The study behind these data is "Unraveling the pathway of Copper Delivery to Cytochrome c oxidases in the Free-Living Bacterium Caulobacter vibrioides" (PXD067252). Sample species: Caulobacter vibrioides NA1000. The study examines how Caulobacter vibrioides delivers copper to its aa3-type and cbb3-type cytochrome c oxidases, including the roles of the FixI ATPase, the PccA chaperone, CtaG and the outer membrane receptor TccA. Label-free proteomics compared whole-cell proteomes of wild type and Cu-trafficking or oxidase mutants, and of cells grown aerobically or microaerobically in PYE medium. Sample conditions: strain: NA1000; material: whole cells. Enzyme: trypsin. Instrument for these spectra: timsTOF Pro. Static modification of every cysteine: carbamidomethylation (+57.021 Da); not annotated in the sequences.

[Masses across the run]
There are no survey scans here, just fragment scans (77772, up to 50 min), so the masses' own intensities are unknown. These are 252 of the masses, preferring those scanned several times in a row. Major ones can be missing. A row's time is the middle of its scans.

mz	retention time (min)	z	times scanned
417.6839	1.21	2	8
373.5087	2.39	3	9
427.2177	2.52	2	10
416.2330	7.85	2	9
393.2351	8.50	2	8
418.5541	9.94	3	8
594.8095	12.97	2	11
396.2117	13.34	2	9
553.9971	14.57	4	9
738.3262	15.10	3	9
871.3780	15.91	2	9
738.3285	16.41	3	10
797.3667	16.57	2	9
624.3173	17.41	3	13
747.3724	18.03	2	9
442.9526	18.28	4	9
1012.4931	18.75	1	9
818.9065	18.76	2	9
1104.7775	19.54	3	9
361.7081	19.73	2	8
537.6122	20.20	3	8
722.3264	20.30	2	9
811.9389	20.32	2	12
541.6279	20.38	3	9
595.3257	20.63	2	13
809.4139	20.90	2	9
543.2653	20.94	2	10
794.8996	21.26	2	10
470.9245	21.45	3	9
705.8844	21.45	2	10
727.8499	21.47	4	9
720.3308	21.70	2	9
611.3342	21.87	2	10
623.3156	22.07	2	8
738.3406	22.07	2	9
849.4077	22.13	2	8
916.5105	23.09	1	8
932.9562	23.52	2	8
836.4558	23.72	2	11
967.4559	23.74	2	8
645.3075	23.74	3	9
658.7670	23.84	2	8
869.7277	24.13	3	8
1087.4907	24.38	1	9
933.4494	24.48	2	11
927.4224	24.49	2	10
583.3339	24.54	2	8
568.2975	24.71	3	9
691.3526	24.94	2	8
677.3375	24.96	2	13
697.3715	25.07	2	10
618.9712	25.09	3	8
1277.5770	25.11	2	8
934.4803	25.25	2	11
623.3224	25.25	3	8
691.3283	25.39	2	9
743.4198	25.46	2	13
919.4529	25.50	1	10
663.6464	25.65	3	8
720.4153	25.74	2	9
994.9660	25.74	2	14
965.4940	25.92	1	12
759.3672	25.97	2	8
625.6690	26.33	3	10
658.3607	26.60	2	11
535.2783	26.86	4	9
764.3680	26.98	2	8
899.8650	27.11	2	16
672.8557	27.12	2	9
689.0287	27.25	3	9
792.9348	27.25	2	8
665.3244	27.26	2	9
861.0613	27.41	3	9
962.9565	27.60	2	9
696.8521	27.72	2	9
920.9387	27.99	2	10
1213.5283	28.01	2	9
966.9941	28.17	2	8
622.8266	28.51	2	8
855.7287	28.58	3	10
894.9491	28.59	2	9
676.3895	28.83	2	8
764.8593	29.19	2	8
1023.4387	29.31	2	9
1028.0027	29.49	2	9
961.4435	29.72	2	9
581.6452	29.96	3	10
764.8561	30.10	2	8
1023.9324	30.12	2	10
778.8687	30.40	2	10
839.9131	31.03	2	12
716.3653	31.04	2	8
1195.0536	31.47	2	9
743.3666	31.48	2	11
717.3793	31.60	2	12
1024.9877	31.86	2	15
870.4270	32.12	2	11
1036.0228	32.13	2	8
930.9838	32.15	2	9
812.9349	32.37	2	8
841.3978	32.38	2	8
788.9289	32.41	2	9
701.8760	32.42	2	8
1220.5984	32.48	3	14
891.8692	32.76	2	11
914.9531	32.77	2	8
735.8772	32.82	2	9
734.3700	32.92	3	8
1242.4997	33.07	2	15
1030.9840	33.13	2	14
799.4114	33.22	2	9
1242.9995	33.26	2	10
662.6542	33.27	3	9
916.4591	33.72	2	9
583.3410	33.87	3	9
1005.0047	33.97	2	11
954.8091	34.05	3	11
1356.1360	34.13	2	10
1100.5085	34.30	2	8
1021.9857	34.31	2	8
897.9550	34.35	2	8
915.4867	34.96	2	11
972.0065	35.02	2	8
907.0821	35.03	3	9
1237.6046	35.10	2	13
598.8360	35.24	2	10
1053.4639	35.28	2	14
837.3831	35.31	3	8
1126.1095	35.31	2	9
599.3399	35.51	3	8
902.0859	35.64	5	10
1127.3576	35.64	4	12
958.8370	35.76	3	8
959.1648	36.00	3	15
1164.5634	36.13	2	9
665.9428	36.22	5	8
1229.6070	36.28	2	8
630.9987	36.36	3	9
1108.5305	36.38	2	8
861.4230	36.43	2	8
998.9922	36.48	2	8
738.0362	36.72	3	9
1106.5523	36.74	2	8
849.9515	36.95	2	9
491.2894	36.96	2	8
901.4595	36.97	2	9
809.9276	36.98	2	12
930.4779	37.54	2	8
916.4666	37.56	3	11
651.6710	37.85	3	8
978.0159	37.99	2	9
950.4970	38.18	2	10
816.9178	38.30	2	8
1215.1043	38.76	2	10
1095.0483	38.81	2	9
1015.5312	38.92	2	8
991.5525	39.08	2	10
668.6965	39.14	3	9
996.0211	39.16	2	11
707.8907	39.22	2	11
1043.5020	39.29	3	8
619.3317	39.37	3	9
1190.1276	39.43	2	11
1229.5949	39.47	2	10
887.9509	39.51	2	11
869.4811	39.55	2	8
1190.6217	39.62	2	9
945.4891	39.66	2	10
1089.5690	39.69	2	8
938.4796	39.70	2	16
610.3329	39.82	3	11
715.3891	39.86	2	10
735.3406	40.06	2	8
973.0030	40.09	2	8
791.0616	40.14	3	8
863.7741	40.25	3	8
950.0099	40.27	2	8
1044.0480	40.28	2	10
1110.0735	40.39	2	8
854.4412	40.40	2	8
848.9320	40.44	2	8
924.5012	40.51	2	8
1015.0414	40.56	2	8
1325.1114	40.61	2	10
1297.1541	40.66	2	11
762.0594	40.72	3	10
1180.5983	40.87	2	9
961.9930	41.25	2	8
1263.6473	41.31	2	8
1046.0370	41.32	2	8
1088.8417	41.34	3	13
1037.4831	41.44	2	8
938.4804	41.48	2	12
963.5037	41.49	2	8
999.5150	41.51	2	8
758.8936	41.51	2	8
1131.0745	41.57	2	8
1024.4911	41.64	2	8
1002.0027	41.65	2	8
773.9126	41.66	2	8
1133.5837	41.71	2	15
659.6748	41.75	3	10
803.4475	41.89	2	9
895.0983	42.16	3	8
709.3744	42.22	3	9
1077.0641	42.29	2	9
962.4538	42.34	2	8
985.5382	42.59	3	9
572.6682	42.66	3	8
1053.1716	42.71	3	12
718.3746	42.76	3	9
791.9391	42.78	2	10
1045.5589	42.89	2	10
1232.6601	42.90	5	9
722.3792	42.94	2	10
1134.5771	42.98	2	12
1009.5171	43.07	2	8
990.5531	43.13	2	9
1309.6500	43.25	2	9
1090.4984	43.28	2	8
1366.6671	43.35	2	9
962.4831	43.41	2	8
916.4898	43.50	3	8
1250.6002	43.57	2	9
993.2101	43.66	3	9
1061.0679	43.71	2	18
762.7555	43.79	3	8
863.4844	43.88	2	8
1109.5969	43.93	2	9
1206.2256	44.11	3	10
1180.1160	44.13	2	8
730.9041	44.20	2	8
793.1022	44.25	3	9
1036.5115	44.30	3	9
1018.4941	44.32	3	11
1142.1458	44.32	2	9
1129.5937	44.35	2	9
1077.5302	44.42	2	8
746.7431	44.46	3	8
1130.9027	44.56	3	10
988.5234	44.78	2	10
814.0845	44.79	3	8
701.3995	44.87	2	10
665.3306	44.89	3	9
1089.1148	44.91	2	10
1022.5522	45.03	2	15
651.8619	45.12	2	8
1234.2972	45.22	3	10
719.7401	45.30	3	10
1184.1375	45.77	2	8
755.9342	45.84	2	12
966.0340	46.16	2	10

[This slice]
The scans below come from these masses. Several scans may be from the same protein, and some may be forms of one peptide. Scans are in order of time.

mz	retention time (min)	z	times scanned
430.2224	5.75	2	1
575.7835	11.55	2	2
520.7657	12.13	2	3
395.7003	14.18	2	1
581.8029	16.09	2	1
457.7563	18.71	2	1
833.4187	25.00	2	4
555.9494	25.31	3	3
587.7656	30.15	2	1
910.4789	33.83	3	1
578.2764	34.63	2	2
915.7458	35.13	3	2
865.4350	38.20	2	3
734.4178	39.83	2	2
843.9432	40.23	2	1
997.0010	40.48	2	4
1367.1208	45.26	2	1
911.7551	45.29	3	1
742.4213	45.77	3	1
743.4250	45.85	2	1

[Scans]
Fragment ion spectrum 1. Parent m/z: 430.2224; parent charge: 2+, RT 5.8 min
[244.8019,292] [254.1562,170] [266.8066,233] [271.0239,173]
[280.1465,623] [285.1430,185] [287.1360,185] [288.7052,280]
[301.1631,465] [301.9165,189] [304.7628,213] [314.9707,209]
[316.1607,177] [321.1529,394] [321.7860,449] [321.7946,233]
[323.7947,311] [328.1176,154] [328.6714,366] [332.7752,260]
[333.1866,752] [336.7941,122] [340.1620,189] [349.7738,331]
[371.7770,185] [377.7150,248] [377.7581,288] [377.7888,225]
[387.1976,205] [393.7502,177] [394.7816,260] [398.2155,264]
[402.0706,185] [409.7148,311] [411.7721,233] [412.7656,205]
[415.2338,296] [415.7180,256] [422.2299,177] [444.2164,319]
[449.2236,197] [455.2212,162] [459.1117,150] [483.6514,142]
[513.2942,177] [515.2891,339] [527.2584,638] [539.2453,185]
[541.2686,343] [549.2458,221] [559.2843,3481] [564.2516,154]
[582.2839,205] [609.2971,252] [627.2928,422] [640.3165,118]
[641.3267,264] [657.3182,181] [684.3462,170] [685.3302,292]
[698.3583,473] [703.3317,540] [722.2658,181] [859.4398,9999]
Fragment annotation:
m/z 859.4398: prec
m/z 559.2843: y5
m/z 333.1866: y3
m/z 527.2584: b5
m/z 280.1465: y5++
m/z 698.3583: y6-NH3
m/z 301.1631: b3
m/z 541.2686: y5-H2O
m/z 444.2164: y4-H2O
m/z 685.3302: b7
m/z 398.2155: b4
m/z 316.1607: y3-NH3
First choice: SGRPETGR (probable, 95%)

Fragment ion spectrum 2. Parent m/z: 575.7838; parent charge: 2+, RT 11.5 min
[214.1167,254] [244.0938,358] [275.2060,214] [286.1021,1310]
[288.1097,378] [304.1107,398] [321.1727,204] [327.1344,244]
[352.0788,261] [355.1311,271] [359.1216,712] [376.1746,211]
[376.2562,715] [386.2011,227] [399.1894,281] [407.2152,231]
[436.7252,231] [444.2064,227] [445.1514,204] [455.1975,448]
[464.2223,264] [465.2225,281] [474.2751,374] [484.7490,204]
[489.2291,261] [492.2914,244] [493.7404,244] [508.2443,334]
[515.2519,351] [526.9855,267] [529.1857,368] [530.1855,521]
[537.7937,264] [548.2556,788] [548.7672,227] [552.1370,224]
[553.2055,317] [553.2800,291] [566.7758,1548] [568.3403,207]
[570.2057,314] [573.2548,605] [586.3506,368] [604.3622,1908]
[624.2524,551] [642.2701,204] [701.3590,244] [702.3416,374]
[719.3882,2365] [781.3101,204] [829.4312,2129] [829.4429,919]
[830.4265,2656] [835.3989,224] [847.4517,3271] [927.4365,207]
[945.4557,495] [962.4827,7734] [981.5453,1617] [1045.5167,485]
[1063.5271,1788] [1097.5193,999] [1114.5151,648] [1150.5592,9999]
Fragment annotation:
m/z 1150.5592: prec
m/z 962.4827: y8
m/z 847.4517: y7
m/z 830.4265: y7-NH3
m/z 719.3882: y6
m/z 604.3622: y5
m/z 1063.5271: y9
m/z 566.7758: prec-H2O++
m/z 286.1021: b3-H2O
m/z 829.4429: y7-H2O
m/z 376.2562: y3
m/z 359.1216: DQD internal
m/z 945.4557: y8-NH3
m/z 1045.5167: y9-H2O
m/z 304.1107: b3
m/z 529.1857: b5-H2O
m/z 586.3506: y5-H2O
m/z 244.0938: DQ internal
m/z 275.2060: y2
m/z 642.2701: b6-H2O
First choice: STDQDLDTKK (secure, 99%)

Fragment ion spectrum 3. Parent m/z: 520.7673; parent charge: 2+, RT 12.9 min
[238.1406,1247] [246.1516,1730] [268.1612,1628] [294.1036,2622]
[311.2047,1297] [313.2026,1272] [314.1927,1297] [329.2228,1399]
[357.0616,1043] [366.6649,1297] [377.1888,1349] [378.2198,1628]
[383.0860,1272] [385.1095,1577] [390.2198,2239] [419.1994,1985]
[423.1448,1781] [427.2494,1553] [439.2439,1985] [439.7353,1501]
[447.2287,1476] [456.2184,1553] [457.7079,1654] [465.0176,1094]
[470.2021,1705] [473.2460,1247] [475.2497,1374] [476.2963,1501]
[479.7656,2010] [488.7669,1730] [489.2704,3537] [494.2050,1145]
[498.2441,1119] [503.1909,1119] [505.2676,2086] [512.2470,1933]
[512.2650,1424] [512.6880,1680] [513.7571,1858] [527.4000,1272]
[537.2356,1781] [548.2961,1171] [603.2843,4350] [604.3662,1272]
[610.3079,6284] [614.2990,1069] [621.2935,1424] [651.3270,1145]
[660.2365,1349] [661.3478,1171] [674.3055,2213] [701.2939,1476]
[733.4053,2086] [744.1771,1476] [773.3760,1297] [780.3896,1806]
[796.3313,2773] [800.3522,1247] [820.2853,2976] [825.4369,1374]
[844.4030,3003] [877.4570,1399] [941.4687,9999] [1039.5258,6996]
Fragment annotation:
m/z 941.4687: y8
m/z 610.3079: y5-CH4SO
m/z 844.4030: y7
m/z 674.3055: y5
m/z 512.2470: prec-NH3++
m/z 537.2356: y4
m/z 488.7669: prec-CH4SO++
m/z 268.1612: b3
m/z 877.4570: y8-CH4SO
m/z 773.3760: y6
m/z 473.2460: y4-CH4SO
m/z 651.3270: b6
First choice: VPAVHM[+15.9949]NTR (secure, 99%)

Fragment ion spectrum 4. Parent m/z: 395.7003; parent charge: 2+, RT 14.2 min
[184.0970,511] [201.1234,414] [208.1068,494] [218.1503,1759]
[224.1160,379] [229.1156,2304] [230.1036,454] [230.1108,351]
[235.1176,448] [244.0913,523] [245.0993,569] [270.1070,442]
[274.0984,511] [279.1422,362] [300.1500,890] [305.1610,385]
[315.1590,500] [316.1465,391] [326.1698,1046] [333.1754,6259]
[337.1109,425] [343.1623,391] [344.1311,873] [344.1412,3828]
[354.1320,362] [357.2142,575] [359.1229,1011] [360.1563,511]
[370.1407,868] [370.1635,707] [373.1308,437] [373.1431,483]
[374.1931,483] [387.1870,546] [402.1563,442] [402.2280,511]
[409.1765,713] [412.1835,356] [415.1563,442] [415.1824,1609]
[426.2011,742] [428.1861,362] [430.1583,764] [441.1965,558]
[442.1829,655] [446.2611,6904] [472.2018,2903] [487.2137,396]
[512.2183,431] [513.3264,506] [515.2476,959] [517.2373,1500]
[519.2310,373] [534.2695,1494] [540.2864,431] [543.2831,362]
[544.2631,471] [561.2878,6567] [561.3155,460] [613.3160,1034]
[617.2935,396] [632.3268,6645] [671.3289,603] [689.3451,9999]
Fragment annotation:
m/z 689.3451: y7
m/z 446.2611: y4
m/z 632.3268: y6
m/z 561.2878: y5
m/z 333.1754: y3
m/z 218.1503: y2
m/z 415.1824: ADLD internal
m/z 671.3289: y7-H2O
m/z 387.1870: prec-NH3++
m/z 244.0913: GAD internal
m/z 544.2631: y5-NH3
m/z 201.1234: y2-NH3
m/z 316.1465: y3-NH3
m/z 543.2831: y5-H2O
m/z 230.1108: b3
First choice: TGADLDAK (secure, 99%)

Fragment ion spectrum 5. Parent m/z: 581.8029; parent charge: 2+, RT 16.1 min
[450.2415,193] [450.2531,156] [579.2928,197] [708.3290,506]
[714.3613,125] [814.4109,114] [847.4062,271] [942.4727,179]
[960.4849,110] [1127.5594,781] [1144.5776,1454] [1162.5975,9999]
Fragment annotation:
m/z 1162.5975: prec
m/z 708.3290: y5
m/z 847.4062: y6-NH3
m/z 579.2928: y4
m/z 450.2415: y3
First choice: QAVREEQFR (probable, 90%)

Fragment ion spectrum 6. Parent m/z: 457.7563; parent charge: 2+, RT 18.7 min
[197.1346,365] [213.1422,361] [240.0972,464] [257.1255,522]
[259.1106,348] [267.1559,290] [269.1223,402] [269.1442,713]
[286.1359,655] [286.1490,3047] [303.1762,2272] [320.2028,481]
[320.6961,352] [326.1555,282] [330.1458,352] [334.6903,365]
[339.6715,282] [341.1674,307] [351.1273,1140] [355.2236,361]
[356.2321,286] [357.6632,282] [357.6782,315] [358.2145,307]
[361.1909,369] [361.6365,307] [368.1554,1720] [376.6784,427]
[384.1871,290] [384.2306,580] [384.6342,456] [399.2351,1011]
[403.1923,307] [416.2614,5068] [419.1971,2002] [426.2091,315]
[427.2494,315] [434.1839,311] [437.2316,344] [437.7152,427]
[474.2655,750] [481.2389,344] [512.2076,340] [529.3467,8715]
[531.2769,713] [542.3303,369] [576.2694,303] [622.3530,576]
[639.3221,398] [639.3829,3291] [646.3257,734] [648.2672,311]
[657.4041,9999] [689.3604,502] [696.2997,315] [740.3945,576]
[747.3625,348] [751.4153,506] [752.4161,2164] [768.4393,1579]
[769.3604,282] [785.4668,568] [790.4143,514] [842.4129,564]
Fragment annotation:
m/z 657.4041: y5
m/z 529.3467: y4
m/z 416.2614: y3
m/z 286.1490: y2-NH3
m/z 303.1762: y2
m/z 368.1554: b3-H2O
m/z 768.4393: y6-NH3
m/z 399.2351: y3-NH3
m/z 740.3945: b6
m/z 785.4668: y6
m/z 257.1255: QQ internal
m/z 240.0972: b2-H2O
m/z 320.6961: y5-NH3++
m/z 481.2389: b4-H2O
First choice: EQQLIQR (secure, 99%)

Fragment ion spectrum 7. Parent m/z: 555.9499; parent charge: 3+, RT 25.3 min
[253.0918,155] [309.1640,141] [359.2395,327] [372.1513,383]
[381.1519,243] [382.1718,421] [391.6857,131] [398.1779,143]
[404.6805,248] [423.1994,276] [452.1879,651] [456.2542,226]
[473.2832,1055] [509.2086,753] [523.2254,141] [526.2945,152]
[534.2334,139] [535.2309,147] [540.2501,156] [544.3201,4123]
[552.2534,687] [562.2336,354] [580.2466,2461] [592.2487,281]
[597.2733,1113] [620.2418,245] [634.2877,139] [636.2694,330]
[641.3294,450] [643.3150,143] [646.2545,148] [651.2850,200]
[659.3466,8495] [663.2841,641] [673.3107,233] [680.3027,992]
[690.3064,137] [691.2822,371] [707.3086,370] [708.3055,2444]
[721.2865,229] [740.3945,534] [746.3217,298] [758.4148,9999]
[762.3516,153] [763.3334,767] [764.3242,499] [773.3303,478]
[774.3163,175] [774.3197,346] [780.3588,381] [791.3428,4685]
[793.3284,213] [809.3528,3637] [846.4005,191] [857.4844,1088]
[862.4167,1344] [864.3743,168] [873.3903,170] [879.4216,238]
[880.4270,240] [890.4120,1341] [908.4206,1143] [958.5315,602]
Fragment annotation:
m/z 758.4148: y7
m/z 659.3466: y6
m/z 791.3428: b9-H2O
m/z 544.3201: y5
m/z 809.3528: b9
m/z 580.2466: b7
m/z 708.3055: b8
m/z 890.4120: b10-H2O
m/z 908.4206: b10
m/z 857.4844: y8
m/z 473.2832: y4
m/z 509.2086: b6
m/z 552.2534: a7
m/z 452.1879: b5
m/z 958.5315: y9
m/z 641.3294: y6-H2O
m/z 372.1513: DGAQ internal
m/z 691.2822: b8-NH3
m/z 562.2336: b7-H2O
m/z 359.2395: y3
m/z 381.1519: AHDG internal
m/z 880.4270: a10
m/z 456.2542: y4-NH3
m/z 253.0918: HD internal
First choice: GAAHDGAQTVVDANALR (secure, 99%)

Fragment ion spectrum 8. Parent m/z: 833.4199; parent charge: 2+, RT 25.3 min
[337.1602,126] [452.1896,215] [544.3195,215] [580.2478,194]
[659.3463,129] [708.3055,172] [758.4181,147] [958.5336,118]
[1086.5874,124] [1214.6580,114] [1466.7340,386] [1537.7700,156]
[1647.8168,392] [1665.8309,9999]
Same neutral mass as scan 7, in a different charge state and at about the same time. Recurring here: that scan's b5, b7, b8, y5, y6, y7 and y9.
Fragment annotation:
m/z 1665.8309: prec
m/z 1466.7340: y14
m/z 452.1896: b5
m/z 544.3195: y5
m/z 580.2478: b7
m/z 708.3055: b8
m/z 1537.7700: y15
m/z 758.4181: y7
m/z 659.3463: y6
m/z 337.1602: b4
m/z 1086.5874: y10
m/z 958.5336: y9
m/z 1214.6580: y12
First choice: GAAHDGAQTVVDANALR (secure, 99%)

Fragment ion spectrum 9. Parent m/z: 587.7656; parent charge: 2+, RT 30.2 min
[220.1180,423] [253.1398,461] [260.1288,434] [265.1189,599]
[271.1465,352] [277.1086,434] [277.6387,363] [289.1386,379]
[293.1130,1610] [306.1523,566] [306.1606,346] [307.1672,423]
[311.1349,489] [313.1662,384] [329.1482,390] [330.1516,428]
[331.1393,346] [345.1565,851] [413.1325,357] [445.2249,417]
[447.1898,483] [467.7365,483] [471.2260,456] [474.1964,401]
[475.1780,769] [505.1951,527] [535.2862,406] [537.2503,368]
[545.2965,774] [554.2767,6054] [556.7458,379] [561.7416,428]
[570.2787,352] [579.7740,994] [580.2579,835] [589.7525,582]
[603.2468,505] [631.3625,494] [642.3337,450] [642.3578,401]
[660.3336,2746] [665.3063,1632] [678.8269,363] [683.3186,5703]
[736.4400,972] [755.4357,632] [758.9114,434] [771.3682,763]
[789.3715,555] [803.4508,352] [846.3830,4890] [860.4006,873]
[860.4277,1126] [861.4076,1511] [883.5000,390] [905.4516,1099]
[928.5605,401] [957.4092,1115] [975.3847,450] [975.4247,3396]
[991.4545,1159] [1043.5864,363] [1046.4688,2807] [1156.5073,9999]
Fragment annotation:
m/z 554.2767: y4
m/z 683.3186: y5
m/z 846.3830: y6
m/z 975.4247: y7
m/z 1046.4688: y8
m/z 665.3063: y5-H2O
m/z 293.1130: EY internal
m/z 957.4092: y7-H2O
m/z 475.1780: b4-NH3
m/z 265.1189: EY-CO internal
m/z 603.2468: b5-H2O
m/z 311.1349: b3-H2O
m/z 474.1964: b4-H2O
m/z 329.1482: b3
m/z 537.2503: y4-NH3
m/z 277.6387: y4++
m/z 306.1606: y2
First choice: QAEYETFMR (secure, 99%)

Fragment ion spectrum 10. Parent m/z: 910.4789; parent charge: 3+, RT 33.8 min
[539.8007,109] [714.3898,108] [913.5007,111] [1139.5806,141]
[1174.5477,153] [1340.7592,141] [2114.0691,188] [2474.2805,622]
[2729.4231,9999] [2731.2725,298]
Fragment annotation:
m/z 2729.4231: prec
m/z 2114.0691: y21
m/z 1340.7592: b13
m/z 714.3898: b14++
First choice: AGKPVYSEKPLAVSPDDADKMVAAAAK (uncertain, 60%)

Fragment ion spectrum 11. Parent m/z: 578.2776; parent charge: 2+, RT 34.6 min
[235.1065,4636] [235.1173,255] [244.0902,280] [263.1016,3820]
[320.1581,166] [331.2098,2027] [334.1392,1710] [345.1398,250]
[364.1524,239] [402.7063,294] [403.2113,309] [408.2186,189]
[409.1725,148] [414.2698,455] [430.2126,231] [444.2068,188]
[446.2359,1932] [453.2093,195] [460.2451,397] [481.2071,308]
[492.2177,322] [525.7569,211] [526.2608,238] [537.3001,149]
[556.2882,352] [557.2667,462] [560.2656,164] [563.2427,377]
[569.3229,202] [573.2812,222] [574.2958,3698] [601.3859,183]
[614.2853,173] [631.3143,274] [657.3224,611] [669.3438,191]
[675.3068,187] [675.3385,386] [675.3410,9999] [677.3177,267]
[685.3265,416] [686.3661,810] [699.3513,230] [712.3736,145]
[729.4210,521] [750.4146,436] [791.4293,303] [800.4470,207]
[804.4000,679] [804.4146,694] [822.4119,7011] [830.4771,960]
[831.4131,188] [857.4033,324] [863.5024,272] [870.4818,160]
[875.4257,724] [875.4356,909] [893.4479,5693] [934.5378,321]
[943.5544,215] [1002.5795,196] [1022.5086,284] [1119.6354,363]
Fragment annotation:
m/z 675.3410: y6
m/z 822.4119: y7
m/z 893.4479: y8
m/z 235.1065: a2
m/z 263.1016: b2
m/z 574.2958: y5
m/z 331.2098: y3
m/z 446.2359: y4
m/z 334.1392: b3
m/z 875.4356: y8-H2O
m/z 804.4000: y7-H2O
m/z 657.3224: y6-H2O
m/z 557.2667: y5-NH3
m/z 556.2882: y5-H2O
m/z 481.2071: b4
m/z 402.7063: y7-H2O++
m/z 1022.5086: y9-H2O
m/z 345.1398: TQD internal
m/z 444.2068: TQDV internal
m/z 320.1581: AFT internal
First choice: DFAFTQDVGR (secure, 99%)

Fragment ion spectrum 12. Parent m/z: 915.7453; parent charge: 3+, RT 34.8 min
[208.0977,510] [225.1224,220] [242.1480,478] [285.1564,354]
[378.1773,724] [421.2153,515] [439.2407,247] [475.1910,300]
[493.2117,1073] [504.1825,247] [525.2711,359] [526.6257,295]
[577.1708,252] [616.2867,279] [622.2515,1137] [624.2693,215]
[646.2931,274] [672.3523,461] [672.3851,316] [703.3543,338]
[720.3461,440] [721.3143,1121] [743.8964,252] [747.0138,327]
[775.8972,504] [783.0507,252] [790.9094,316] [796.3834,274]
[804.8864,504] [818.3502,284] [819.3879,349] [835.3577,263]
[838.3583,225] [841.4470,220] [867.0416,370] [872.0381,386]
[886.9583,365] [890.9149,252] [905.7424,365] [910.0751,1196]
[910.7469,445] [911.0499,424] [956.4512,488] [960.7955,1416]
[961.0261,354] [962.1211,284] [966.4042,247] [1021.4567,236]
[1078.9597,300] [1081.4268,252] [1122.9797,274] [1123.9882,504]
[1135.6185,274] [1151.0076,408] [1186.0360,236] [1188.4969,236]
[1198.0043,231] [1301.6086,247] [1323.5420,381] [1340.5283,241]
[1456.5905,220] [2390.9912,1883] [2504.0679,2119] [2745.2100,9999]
Fragment annotation:
m/z 2745.2100: prec
m/z 2504.0679: y23
m/z 2390.9912: y22
m/z 910.0751: prec-NH3+++
m/z 622.2515: y5
m/z 721.3143: y6
m/z 493.2117: y4
m/z 378.1773: y3
m/z 242.1480: b2
m/z 525.2711: b9++
m/z 475.1910: y4-H2O
m/z 818.3502: y7-NH3
m/z 835.3577: y7
m/z 1081.4268: y9
m/z 966.4042: y8
m/z 225.1224: b2-NH3
First choice: LQIM[+15.9949]AEHPLLEDGSGGDMNVEDCAK (probable, 90%)

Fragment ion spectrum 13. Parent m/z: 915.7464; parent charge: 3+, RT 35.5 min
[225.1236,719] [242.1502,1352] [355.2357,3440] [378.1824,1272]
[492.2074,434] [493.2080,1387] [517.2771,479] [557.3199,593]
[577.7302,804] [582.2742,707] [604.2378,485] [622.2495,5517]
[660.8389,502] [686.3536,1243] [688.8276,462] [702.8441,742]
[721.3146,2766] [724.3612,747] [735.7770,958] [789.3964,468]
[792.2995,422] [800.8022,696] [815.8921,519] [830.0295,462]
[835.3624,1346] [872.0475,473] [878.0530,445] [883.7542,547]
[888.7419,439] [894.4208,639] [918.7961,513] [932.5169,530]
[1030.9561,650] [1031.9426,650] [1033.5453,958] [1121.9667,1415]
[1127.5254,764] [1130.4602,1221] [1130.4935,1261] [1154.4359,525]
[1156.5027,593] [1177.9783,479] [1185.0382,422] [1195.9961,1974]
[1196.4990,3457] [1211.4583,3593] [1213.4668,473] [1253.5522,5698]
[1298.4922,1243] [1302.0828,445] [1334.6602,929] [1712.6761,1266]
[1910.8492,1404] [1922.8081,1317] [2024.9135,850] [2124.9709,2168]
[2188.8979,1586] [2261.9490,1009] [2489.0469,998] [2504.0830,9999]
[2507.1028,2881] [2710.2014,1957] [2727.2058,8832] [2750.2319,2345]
The same precursor as scan 12. A modification may sit on another residue here, which would move the fragments between the two sites. Shared peaks include scan 12's b2, y3, y4, y5, y6, y7 and y23.
Fragment annotation:
m/z 2504.0830: y23
m/z 622.2495: y5
m/z 1211.4583: y11
m/z 1196.4990: y22++ isotope
m/z 355.2357: b3
m/z 721.3146: y6
m/z 1195.9961: y22++
m/z 2188.8979: y20
m/z 1121.9667: y21-NH3++
m/z 1910.8492: b18
m/z 493.2080: y4
m/z 242.1502: b2
m/z 835.3624: y7
m/z 1922.8081: y18
m/z 378.1824: y3
m/z 1712.6761: y16
m/z 1130.4935: y21++
m/z 686.3536: b6
m/z 1298.4922: y12
m/z 735.7770: y14++
m/z 1033.5453: b9
m/z 2024.9135: b19
m/z 577.7302: y10++
m/z 724.3612: b13++
m/z 225.1236: b2-NH3
m/z 557.3199: b5
m/z 1154.4359: y10
m/z 815.8921: b16-H2O++
m/z 604.2378: y5-H2O
m/z 517.2771: b9++
m/z 878.0530: y24+++
First choice: LQIMAEHPLLEDGSGGDM[+15.9949]NVEDCAK (secure, 99%)

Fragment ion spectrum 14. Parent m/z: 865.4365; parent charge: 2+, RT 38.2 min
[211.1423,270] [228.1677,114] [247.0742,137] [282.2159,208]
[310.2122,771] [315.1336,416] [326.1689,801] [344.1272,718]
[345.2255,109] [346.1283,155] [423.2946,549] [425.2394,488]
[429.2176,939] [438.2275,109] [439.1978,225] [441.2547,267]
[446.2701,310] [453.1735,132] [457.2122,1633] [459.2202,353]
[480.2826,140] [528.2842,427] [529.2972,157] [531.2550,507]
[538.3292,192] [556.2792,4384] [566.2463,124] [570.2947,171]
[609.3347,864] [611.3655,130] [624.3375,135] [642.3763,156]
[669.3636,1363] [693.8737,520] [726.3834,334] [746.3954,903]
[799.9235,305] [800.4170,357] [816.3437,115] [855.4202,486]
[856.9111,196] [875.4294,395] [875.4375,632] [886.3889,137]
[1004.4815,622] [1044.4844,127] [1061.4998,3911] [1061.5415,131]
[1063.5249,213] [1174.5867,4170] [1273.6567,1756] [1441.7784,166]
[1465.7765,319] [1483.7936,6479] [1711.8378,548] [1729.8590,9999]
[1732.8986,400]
Fragment annotation: none
First choice: unknown

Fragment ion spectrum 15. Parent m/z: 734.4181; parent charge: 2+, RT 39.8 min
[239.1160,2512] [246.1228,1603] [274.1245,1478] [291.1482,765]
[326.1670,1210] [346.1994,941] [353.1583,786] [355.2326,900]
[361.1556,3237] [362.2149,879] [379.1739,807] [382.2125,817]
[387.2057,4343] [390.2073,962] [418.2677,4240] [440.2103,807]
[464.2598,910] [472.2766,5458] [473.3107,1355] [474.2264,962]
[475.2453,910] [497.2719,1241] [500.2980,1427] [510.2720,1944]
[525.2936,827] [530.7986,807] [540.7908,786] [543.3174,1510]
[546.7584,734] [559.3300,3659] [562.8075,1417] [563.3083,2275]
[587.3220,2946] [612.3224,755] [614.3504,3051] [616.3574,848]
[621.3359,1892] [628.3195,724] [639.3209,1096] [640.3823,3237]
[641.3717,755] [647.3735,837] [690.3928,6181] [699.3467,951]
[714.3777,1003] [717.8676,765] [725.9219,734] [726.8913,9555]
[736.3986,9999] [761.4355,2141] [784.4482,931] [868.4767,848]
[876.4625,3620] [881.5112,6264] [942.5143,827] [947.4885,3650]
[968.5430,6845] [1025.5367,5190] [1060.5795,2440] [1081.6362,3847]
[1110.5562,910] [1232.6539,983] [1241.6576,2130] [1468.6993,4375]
Fragment annotation:
m/z 968.5430: y10
m/z 881.5112: y9
m/z 472.2766: y4
m/z 387.2057: b3
m/z 1081.6362: y11
m/z 559.3300: a5
m/z 361.1556: CLS internal
m/z 614.3504: y6
m/z 587.3220: b5
m/z 1241.6576: y12
m/z 621.3359: y12++
m/z 543.3174: y5
m/z 500.2980: b4
m/z 784.4482: y8
m/z 612.3224: y12-H2O++
First choice: LLCLSPAVAAPLDK (secure, 99%)

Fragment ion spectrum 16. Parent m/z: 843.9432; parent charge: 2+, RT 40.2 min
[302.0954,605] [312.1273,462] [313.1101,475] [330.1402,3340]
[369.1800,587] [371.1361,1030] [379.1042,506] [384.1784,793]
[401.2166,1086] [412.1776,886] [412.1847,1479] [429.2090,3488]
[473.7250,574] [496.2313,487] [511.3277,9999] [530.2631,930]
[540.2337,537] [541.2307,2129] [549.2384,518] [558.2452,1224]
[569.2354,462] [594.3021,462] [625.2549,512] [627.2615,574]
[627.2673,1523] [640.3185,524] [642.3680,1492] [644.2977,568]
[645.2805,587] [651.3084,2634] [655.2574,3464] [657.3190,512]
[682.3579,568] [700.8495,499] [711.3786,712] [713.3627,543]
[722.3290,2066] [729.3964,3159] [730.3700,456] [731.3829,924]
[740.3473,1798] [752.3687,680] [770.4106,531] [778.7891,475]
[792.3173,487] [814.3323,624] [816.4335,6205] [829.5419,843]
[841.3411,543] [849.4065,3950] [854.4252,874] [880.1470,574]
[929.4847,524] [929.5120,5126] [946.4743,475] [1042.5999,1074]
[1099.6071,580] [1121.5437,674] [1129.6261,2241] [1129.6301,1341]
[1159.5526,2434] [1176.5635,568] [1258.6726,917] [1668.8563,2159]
Fragment annotation:
m/z 511.3277: y5
m/z 816.4335: y8
m/z 929.5120: y9
m/z 429.2090: b5
m/z 330.1402: b4
m/z 729.3964: y7
m/z 1159.5526: b12-NH3
m/z 541.2307: b6-NH3
m/z 740.3473: b8-H2O
m/z 627.2673: b7-H2O
m/z 642.3680: y6
m/z 412.1847: b5-NH3
m/z 1129.6301: y11
m/z 558.2452: b6
m/z 401.2166: a5
m/z 1042.5999: y10
m/z 1258.6726: y12
m/z 854.4252: b9-NH3
m/z 711.3786: y7-H2O
m/z 645.2805: b7
m/z 1176.5635: b12
m/z 540.2337: b6-H2O
m/z 313.1101: b4-NH3
m/z 312.1273: b4-H2O
First choice: TGGNVESILSSMPPAVK (secure, 99%)

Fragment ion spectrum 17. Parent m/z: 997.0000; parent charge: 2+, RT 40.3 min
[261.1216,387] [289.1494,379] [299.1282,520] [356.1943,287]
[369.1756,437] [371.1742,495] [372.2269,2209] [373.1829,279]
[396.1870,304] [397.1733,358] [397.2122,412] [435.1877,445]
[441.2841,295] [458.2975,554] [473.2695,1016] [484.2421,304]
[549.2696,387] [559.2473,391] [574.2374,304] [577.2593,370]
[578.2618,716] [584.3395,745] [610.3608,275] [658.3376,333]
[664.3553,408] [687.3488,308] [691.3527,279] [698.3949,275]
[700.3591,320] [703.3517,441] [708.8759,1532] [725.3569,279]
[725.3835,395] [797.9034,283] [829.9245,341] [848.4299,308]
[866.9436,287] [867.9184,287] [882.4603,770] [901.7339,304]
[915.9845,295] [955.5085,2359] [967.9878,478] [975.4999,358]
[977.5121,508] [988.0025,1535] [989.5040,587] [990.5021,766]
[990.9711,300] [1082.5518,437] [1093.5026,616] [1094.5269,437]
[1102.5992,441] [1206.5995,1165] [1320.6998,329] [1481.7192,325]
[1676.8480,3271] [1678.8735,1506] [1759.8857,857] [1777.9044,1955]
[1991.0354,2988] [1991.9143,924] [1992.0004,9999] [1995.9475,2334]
Fragment annotation:
m/z 1676.8480: y15
m/z 372.2269: y4
m/z 1777.9044: y16
m/z 988.0025: prec-H2O++
m/z 708.8759: y13++
m/z 1206.5995: y11
m/z 473.2695: y5
m/z 1759.8857: y16-H2O
m/z 882.4603: b8-H2O
m/z 584.3395: PYPLI internal
m/z 1093.5026: y10
m/z 703.3517: y7
m/z 559.2473: b5-H2O
m/z 289.1494: a3
m/z 577.2593: b5
m/z 397.1733: b4-NH3
m/z 829.9245: y15-H2O++
m/z 700.3591: y13-NH3++
m/z 396.1870: b4-H2O
First choice: NTTPYPLIENFTETPAGK (probable, 90%)

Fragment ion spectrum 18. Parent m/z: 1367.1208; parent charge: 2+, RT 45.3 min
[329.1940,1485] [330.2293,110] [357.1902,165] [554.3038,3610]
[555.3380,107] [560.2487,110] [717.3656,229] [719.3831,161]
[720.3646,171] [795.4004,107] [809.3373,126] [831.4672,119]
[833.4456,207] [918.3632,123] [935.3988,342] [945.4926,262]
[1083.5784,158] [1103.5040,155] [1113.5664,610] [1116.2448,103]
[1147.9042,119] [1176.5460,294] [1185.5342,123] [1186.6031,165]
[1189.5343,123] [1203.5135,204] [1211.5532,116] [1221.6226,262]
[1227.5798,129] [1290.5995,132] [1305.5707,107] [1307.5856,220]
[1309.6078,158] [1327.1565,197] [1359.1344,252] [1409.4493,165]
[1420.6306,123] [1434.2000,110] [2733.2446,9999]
Fragment annotation:
m/z 2733.2446: prec
m/z 554.3038: y6
m/z 329.1940: y3
m/z 1113.5664: y11
m/z 935.3988: b8
m/z 1176.5460: b10
m/z 945.4926: y9
m/z 717.3656: y7
m/z 1309.6078: y24++
m/z 918.3632: b8-NH3
m/z 1420.6306: b12
m/z 1305.5707: b11
First choice: DQICAAFEQLEDEAPADLYPGAPGR (probable, 90%)

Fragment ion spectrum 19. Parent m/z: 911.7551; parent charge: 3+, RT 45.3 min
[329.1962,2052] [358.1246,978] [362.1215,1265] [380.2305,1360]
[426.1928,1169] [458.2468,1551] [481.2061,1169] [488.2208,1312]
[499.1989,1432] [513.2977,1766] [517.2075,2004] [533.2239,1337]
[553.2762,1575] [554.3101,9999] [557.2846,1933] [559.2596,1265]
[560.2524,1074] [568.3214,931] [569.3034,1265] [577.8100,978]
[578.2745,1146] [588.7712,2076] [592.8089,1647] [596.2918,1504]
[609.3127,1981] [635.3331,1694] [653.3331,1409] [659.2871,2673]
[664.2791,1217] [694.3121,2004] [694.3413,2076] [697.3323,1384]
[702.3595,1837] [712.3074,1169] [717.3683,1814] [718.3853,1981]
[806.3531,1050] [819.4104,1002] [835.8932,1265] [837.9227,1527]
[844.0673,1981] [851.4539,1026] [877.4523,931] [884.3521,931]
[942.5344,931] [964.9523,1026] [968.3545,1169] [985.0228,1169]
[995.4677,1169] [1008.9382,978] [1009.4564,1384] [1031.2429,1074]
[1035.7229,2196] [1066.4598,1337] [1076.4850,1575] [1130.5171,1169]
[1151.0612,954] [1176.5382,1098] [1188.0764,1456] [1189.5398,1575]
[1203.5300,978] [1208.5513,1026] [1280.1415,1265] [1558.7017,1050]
The same neutral mass as scan 18, at another charge and at about the same time. The peaks in common include scan 18's b10, y3, y6 and y7.
Fragment annotation:
m/z 554.3101: y6
m/z 659.2871: b6
m/z 329.1962: y3
m/z 517.2075: b4
m/z 557.2846: y11++
m/z 717.3683: y7
m/z 592.8089: y12++
m/z 499.1989: b4-H2O
m/z 835.8932: y16++
m/z 1176.5382: b10
m/z 806.3531: b7
First choice: DQICAAFEQLEDEAPADLYPGAPGR (probable, 90%)

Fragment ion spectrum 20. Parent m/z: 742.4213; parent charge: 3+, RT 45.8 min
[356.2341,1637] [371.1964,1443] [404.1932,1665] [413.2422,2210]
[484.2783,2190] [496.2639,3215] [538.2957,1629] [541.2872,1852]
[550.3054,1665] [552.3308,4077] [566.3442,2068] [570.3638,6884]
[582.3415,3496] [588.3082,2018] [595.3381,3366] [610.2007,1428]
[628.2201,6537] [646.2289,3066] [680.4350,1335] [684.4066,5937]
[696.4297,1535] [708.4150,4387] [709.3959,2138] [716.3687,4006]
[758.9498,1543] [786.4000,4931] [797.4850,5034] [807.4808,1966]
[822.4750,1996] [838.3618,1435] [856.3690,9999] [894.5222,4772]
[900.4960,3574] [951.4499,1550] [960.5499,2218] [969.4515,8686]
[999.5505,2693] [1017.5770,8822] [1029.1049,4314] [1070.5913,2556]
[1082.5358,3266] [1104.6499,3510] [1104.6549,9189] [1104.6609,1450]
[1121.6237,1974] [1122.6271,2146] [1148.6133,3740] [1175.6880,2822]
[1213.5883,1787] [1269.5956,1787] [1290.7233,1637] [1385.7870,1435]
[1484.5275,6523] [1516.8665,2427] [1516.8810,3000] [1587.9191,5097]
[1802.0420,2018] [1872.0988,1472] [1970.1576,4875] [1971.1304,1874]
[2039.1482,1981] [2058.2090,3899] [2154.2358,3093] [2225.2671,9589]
Fragment annotation:
m/z 2225.2671: prec
m/z 1587.9191: y15
m/z 1970.1576: y19
m/z 894.5222: y8
m/z 708.4150: y6
m/z 1029.1049: y20++
m/z 1104.6499: y10
m/z 595.3381: y5
m/z 496.2639: y4
m/z 2154.2358: y21
m/z 1516.8810: y14
m/z 1175.6880: y11
m/z 413.2422: ALLD internal
m/z 1122.6271: b12 isotope
m/z 709.3959: b8
m/z 1802.0420: y17
m/z 822.4750: b9
m/z 2039.1482: y20-H2O
m/z 1121.6237: b12
m/z 807.4808: y7
m/z 1290.7233: y12
m/z 758.9498: y14++
m/z 1385.7870: y13-H2O
First choice: APSPATLALLDAPLSVLVHSPR (probable, 90%)

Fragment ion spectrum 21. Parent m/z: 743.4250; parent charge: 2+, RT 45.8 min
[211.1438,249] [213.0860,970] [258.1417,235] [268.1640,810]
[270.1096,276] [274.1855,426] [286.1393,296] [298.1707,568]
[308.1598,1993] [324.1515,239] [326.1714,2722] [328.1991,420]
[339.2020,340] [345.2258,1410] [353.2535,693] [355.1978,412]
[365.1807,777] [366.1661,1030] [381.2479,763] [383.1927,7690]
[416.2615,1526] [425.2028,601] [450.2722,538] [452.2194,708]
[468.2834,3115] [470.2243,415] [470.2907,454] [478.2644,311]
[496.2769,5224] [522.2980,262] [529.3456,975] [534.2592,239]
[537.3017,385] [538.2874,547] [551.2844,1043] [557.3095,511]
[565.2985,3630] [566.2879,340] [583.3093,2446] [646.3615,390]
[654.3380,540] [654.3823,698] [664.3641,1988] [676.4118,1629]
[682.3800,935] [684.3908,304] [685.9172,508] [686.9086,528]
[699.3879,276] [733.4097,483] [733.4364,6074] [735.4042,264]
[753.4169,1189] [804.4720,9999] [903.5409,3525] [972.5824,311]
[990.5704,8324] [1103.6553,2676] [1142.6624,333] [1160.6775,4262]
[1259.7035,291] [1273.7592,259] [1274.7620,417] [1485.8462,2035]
Fragment annotation:
m/z 804.4720: y8
m/z 990.5704: y10
m/z 383.1927: b4
m/z 733.4364: y7
m/z 496.2769: b5
m/z 1160.6775: y12
m/z 565.2985: b6-H2O
m/z 903.5409: y9
m/z 468.2834: a5
m/z 326.1714: b3
m/z 1103.6553: y11
m/z 583.3093: b6
m/z 1485.8462: prec
m/z 308.1598: b3-H2O
m/z 664.3641: b7-H2O
m/z 676.4118: y6
m/z 416.2615: y4
m/z 345.2258: y3
m/z 753.4169: b8
m/z 529.3456: y5
m/z 213.0860: b2
m/z 682.3800: b7
m/z 268.1640: PLG internal
m/z 365.1807: b4-H2O
m/z 381.2479: PLGL internal
m/z 654.3823: a7
m/z 685.9172: y14++
m/z 274.1855: y2
m/z 328.1991: y3-NH3
m/z 355.1978: a4
m/z 1142.6624: y12-H2O
m/z 478.2644: b5-H2O
m/z 735.4042: b8-H2O
m/z 1273.7592: y13
m/z 211.1438: PL internal
First choice: DPLGLSVAGFLAAVR (secure, 99%)

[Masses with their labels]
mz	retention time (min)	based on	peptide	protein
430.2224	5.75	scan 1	SGRPETGR	glnA2
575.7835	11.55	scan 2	STDQDLDTKK	hemF
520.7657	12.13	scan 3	VPAVHM[+15.9949]NTR	hemF
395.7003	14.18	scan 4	TGADLDAK	PspA/IM30 family regulatory protein (A0A0H3CC43)
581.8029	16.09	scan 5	QAVREEQFR	PspA/IM30 family regulatory protein (A0A0H3CC43)
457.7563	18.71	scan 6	EQQLIQR	hemF
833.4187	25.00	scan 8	GAAHDGAQTVVDANALR	PspA/IM30 family regulatory protein (A0A0H3CC43)
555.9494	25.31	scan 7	GAAHDGAQTVVDANALR	PspA/IM30 family regulatory protein (A0A0H3CC43)
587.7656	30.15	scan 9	QAEYETFMR	glnA2
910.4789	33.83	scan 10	AGKPVYSEKPLAVSPDDADKMVAAAAK (uncertain)	MviM-like NAD-dependent oxidoreductase (A0A0H3CB32), if the peptide is right
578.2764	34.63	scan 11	DFAFTQDVGR	hemF
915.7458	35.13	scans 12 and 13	LQIMAEHPLLEDGSGGDM[+15.9949]NVEDCAK	rimP
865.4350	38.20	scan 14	no label	-
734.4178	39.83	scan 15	LLCLSPAVAAPLDK	Uroporphyrinogen-III synthase (A0A0H3C5V8)
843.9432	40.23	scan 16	TGGNVESILSSMPPAVK	hemF
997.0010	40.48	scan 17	NTTPYPLIENFTETPAGK	MviM-like NAD-dependent oxidoreductase (A0A0H3CB32)
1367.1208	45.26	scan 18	DQICAAFEQLEDEAPADLYPGAPGR	hemF
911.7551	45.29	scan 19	DQICAAFEQLEDEAPADLYPGAPGR	hemF
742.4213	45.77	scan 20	APSPATLALLDAPLSVLVHSPR	Uroporphyrinogen-III synthase (A0A0H3C5V8)
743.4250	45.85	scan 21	DPLGLSVAGFLAAVR	MviM-like NAD-dependent oxidoreductase (A0A0H3CB32)

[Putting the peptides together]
- Scans 1 and 9: 2 peptides of Glutamine synthetase (glnA2, A0A0H3CCS6). These scans cover residues 178-185 and 443-451 of its 465 residues.
- Scans 2, 3, 6, 11, 16, 18 and 19: 6 peptides of Oxygen-dependent coproporphyrinogen-III oxidase (hemF, B8GZX1). These scans cover residues 2-11, 23-47, 118-126, 213-222, 246-252 and 272-288 of its 290 residues.
- Scans 4, 5, 7 and 8: 3 peptides of PspA/IM30 family regulatory protein (CCNA_02447, A0A0H3CC43). These scans cover residues 13-29, 179-187 and 197-204 of its 252 residues.
- Scans 15 and 20: 2 peptides of Uroporphyrinogen-III synthase (CCNA_00071, A0A0H3C5V8). These scans cover residues 151-172 and 191-204 of its 228 residues.
- Scans 17 and 21: 2 peptides of MviM-like NAD-dependent oxidoreductase (CCNA_02094, A0A0H3CB32). These scans cover residues 244-276 of its 305 residues. Scan 10 may belong here too.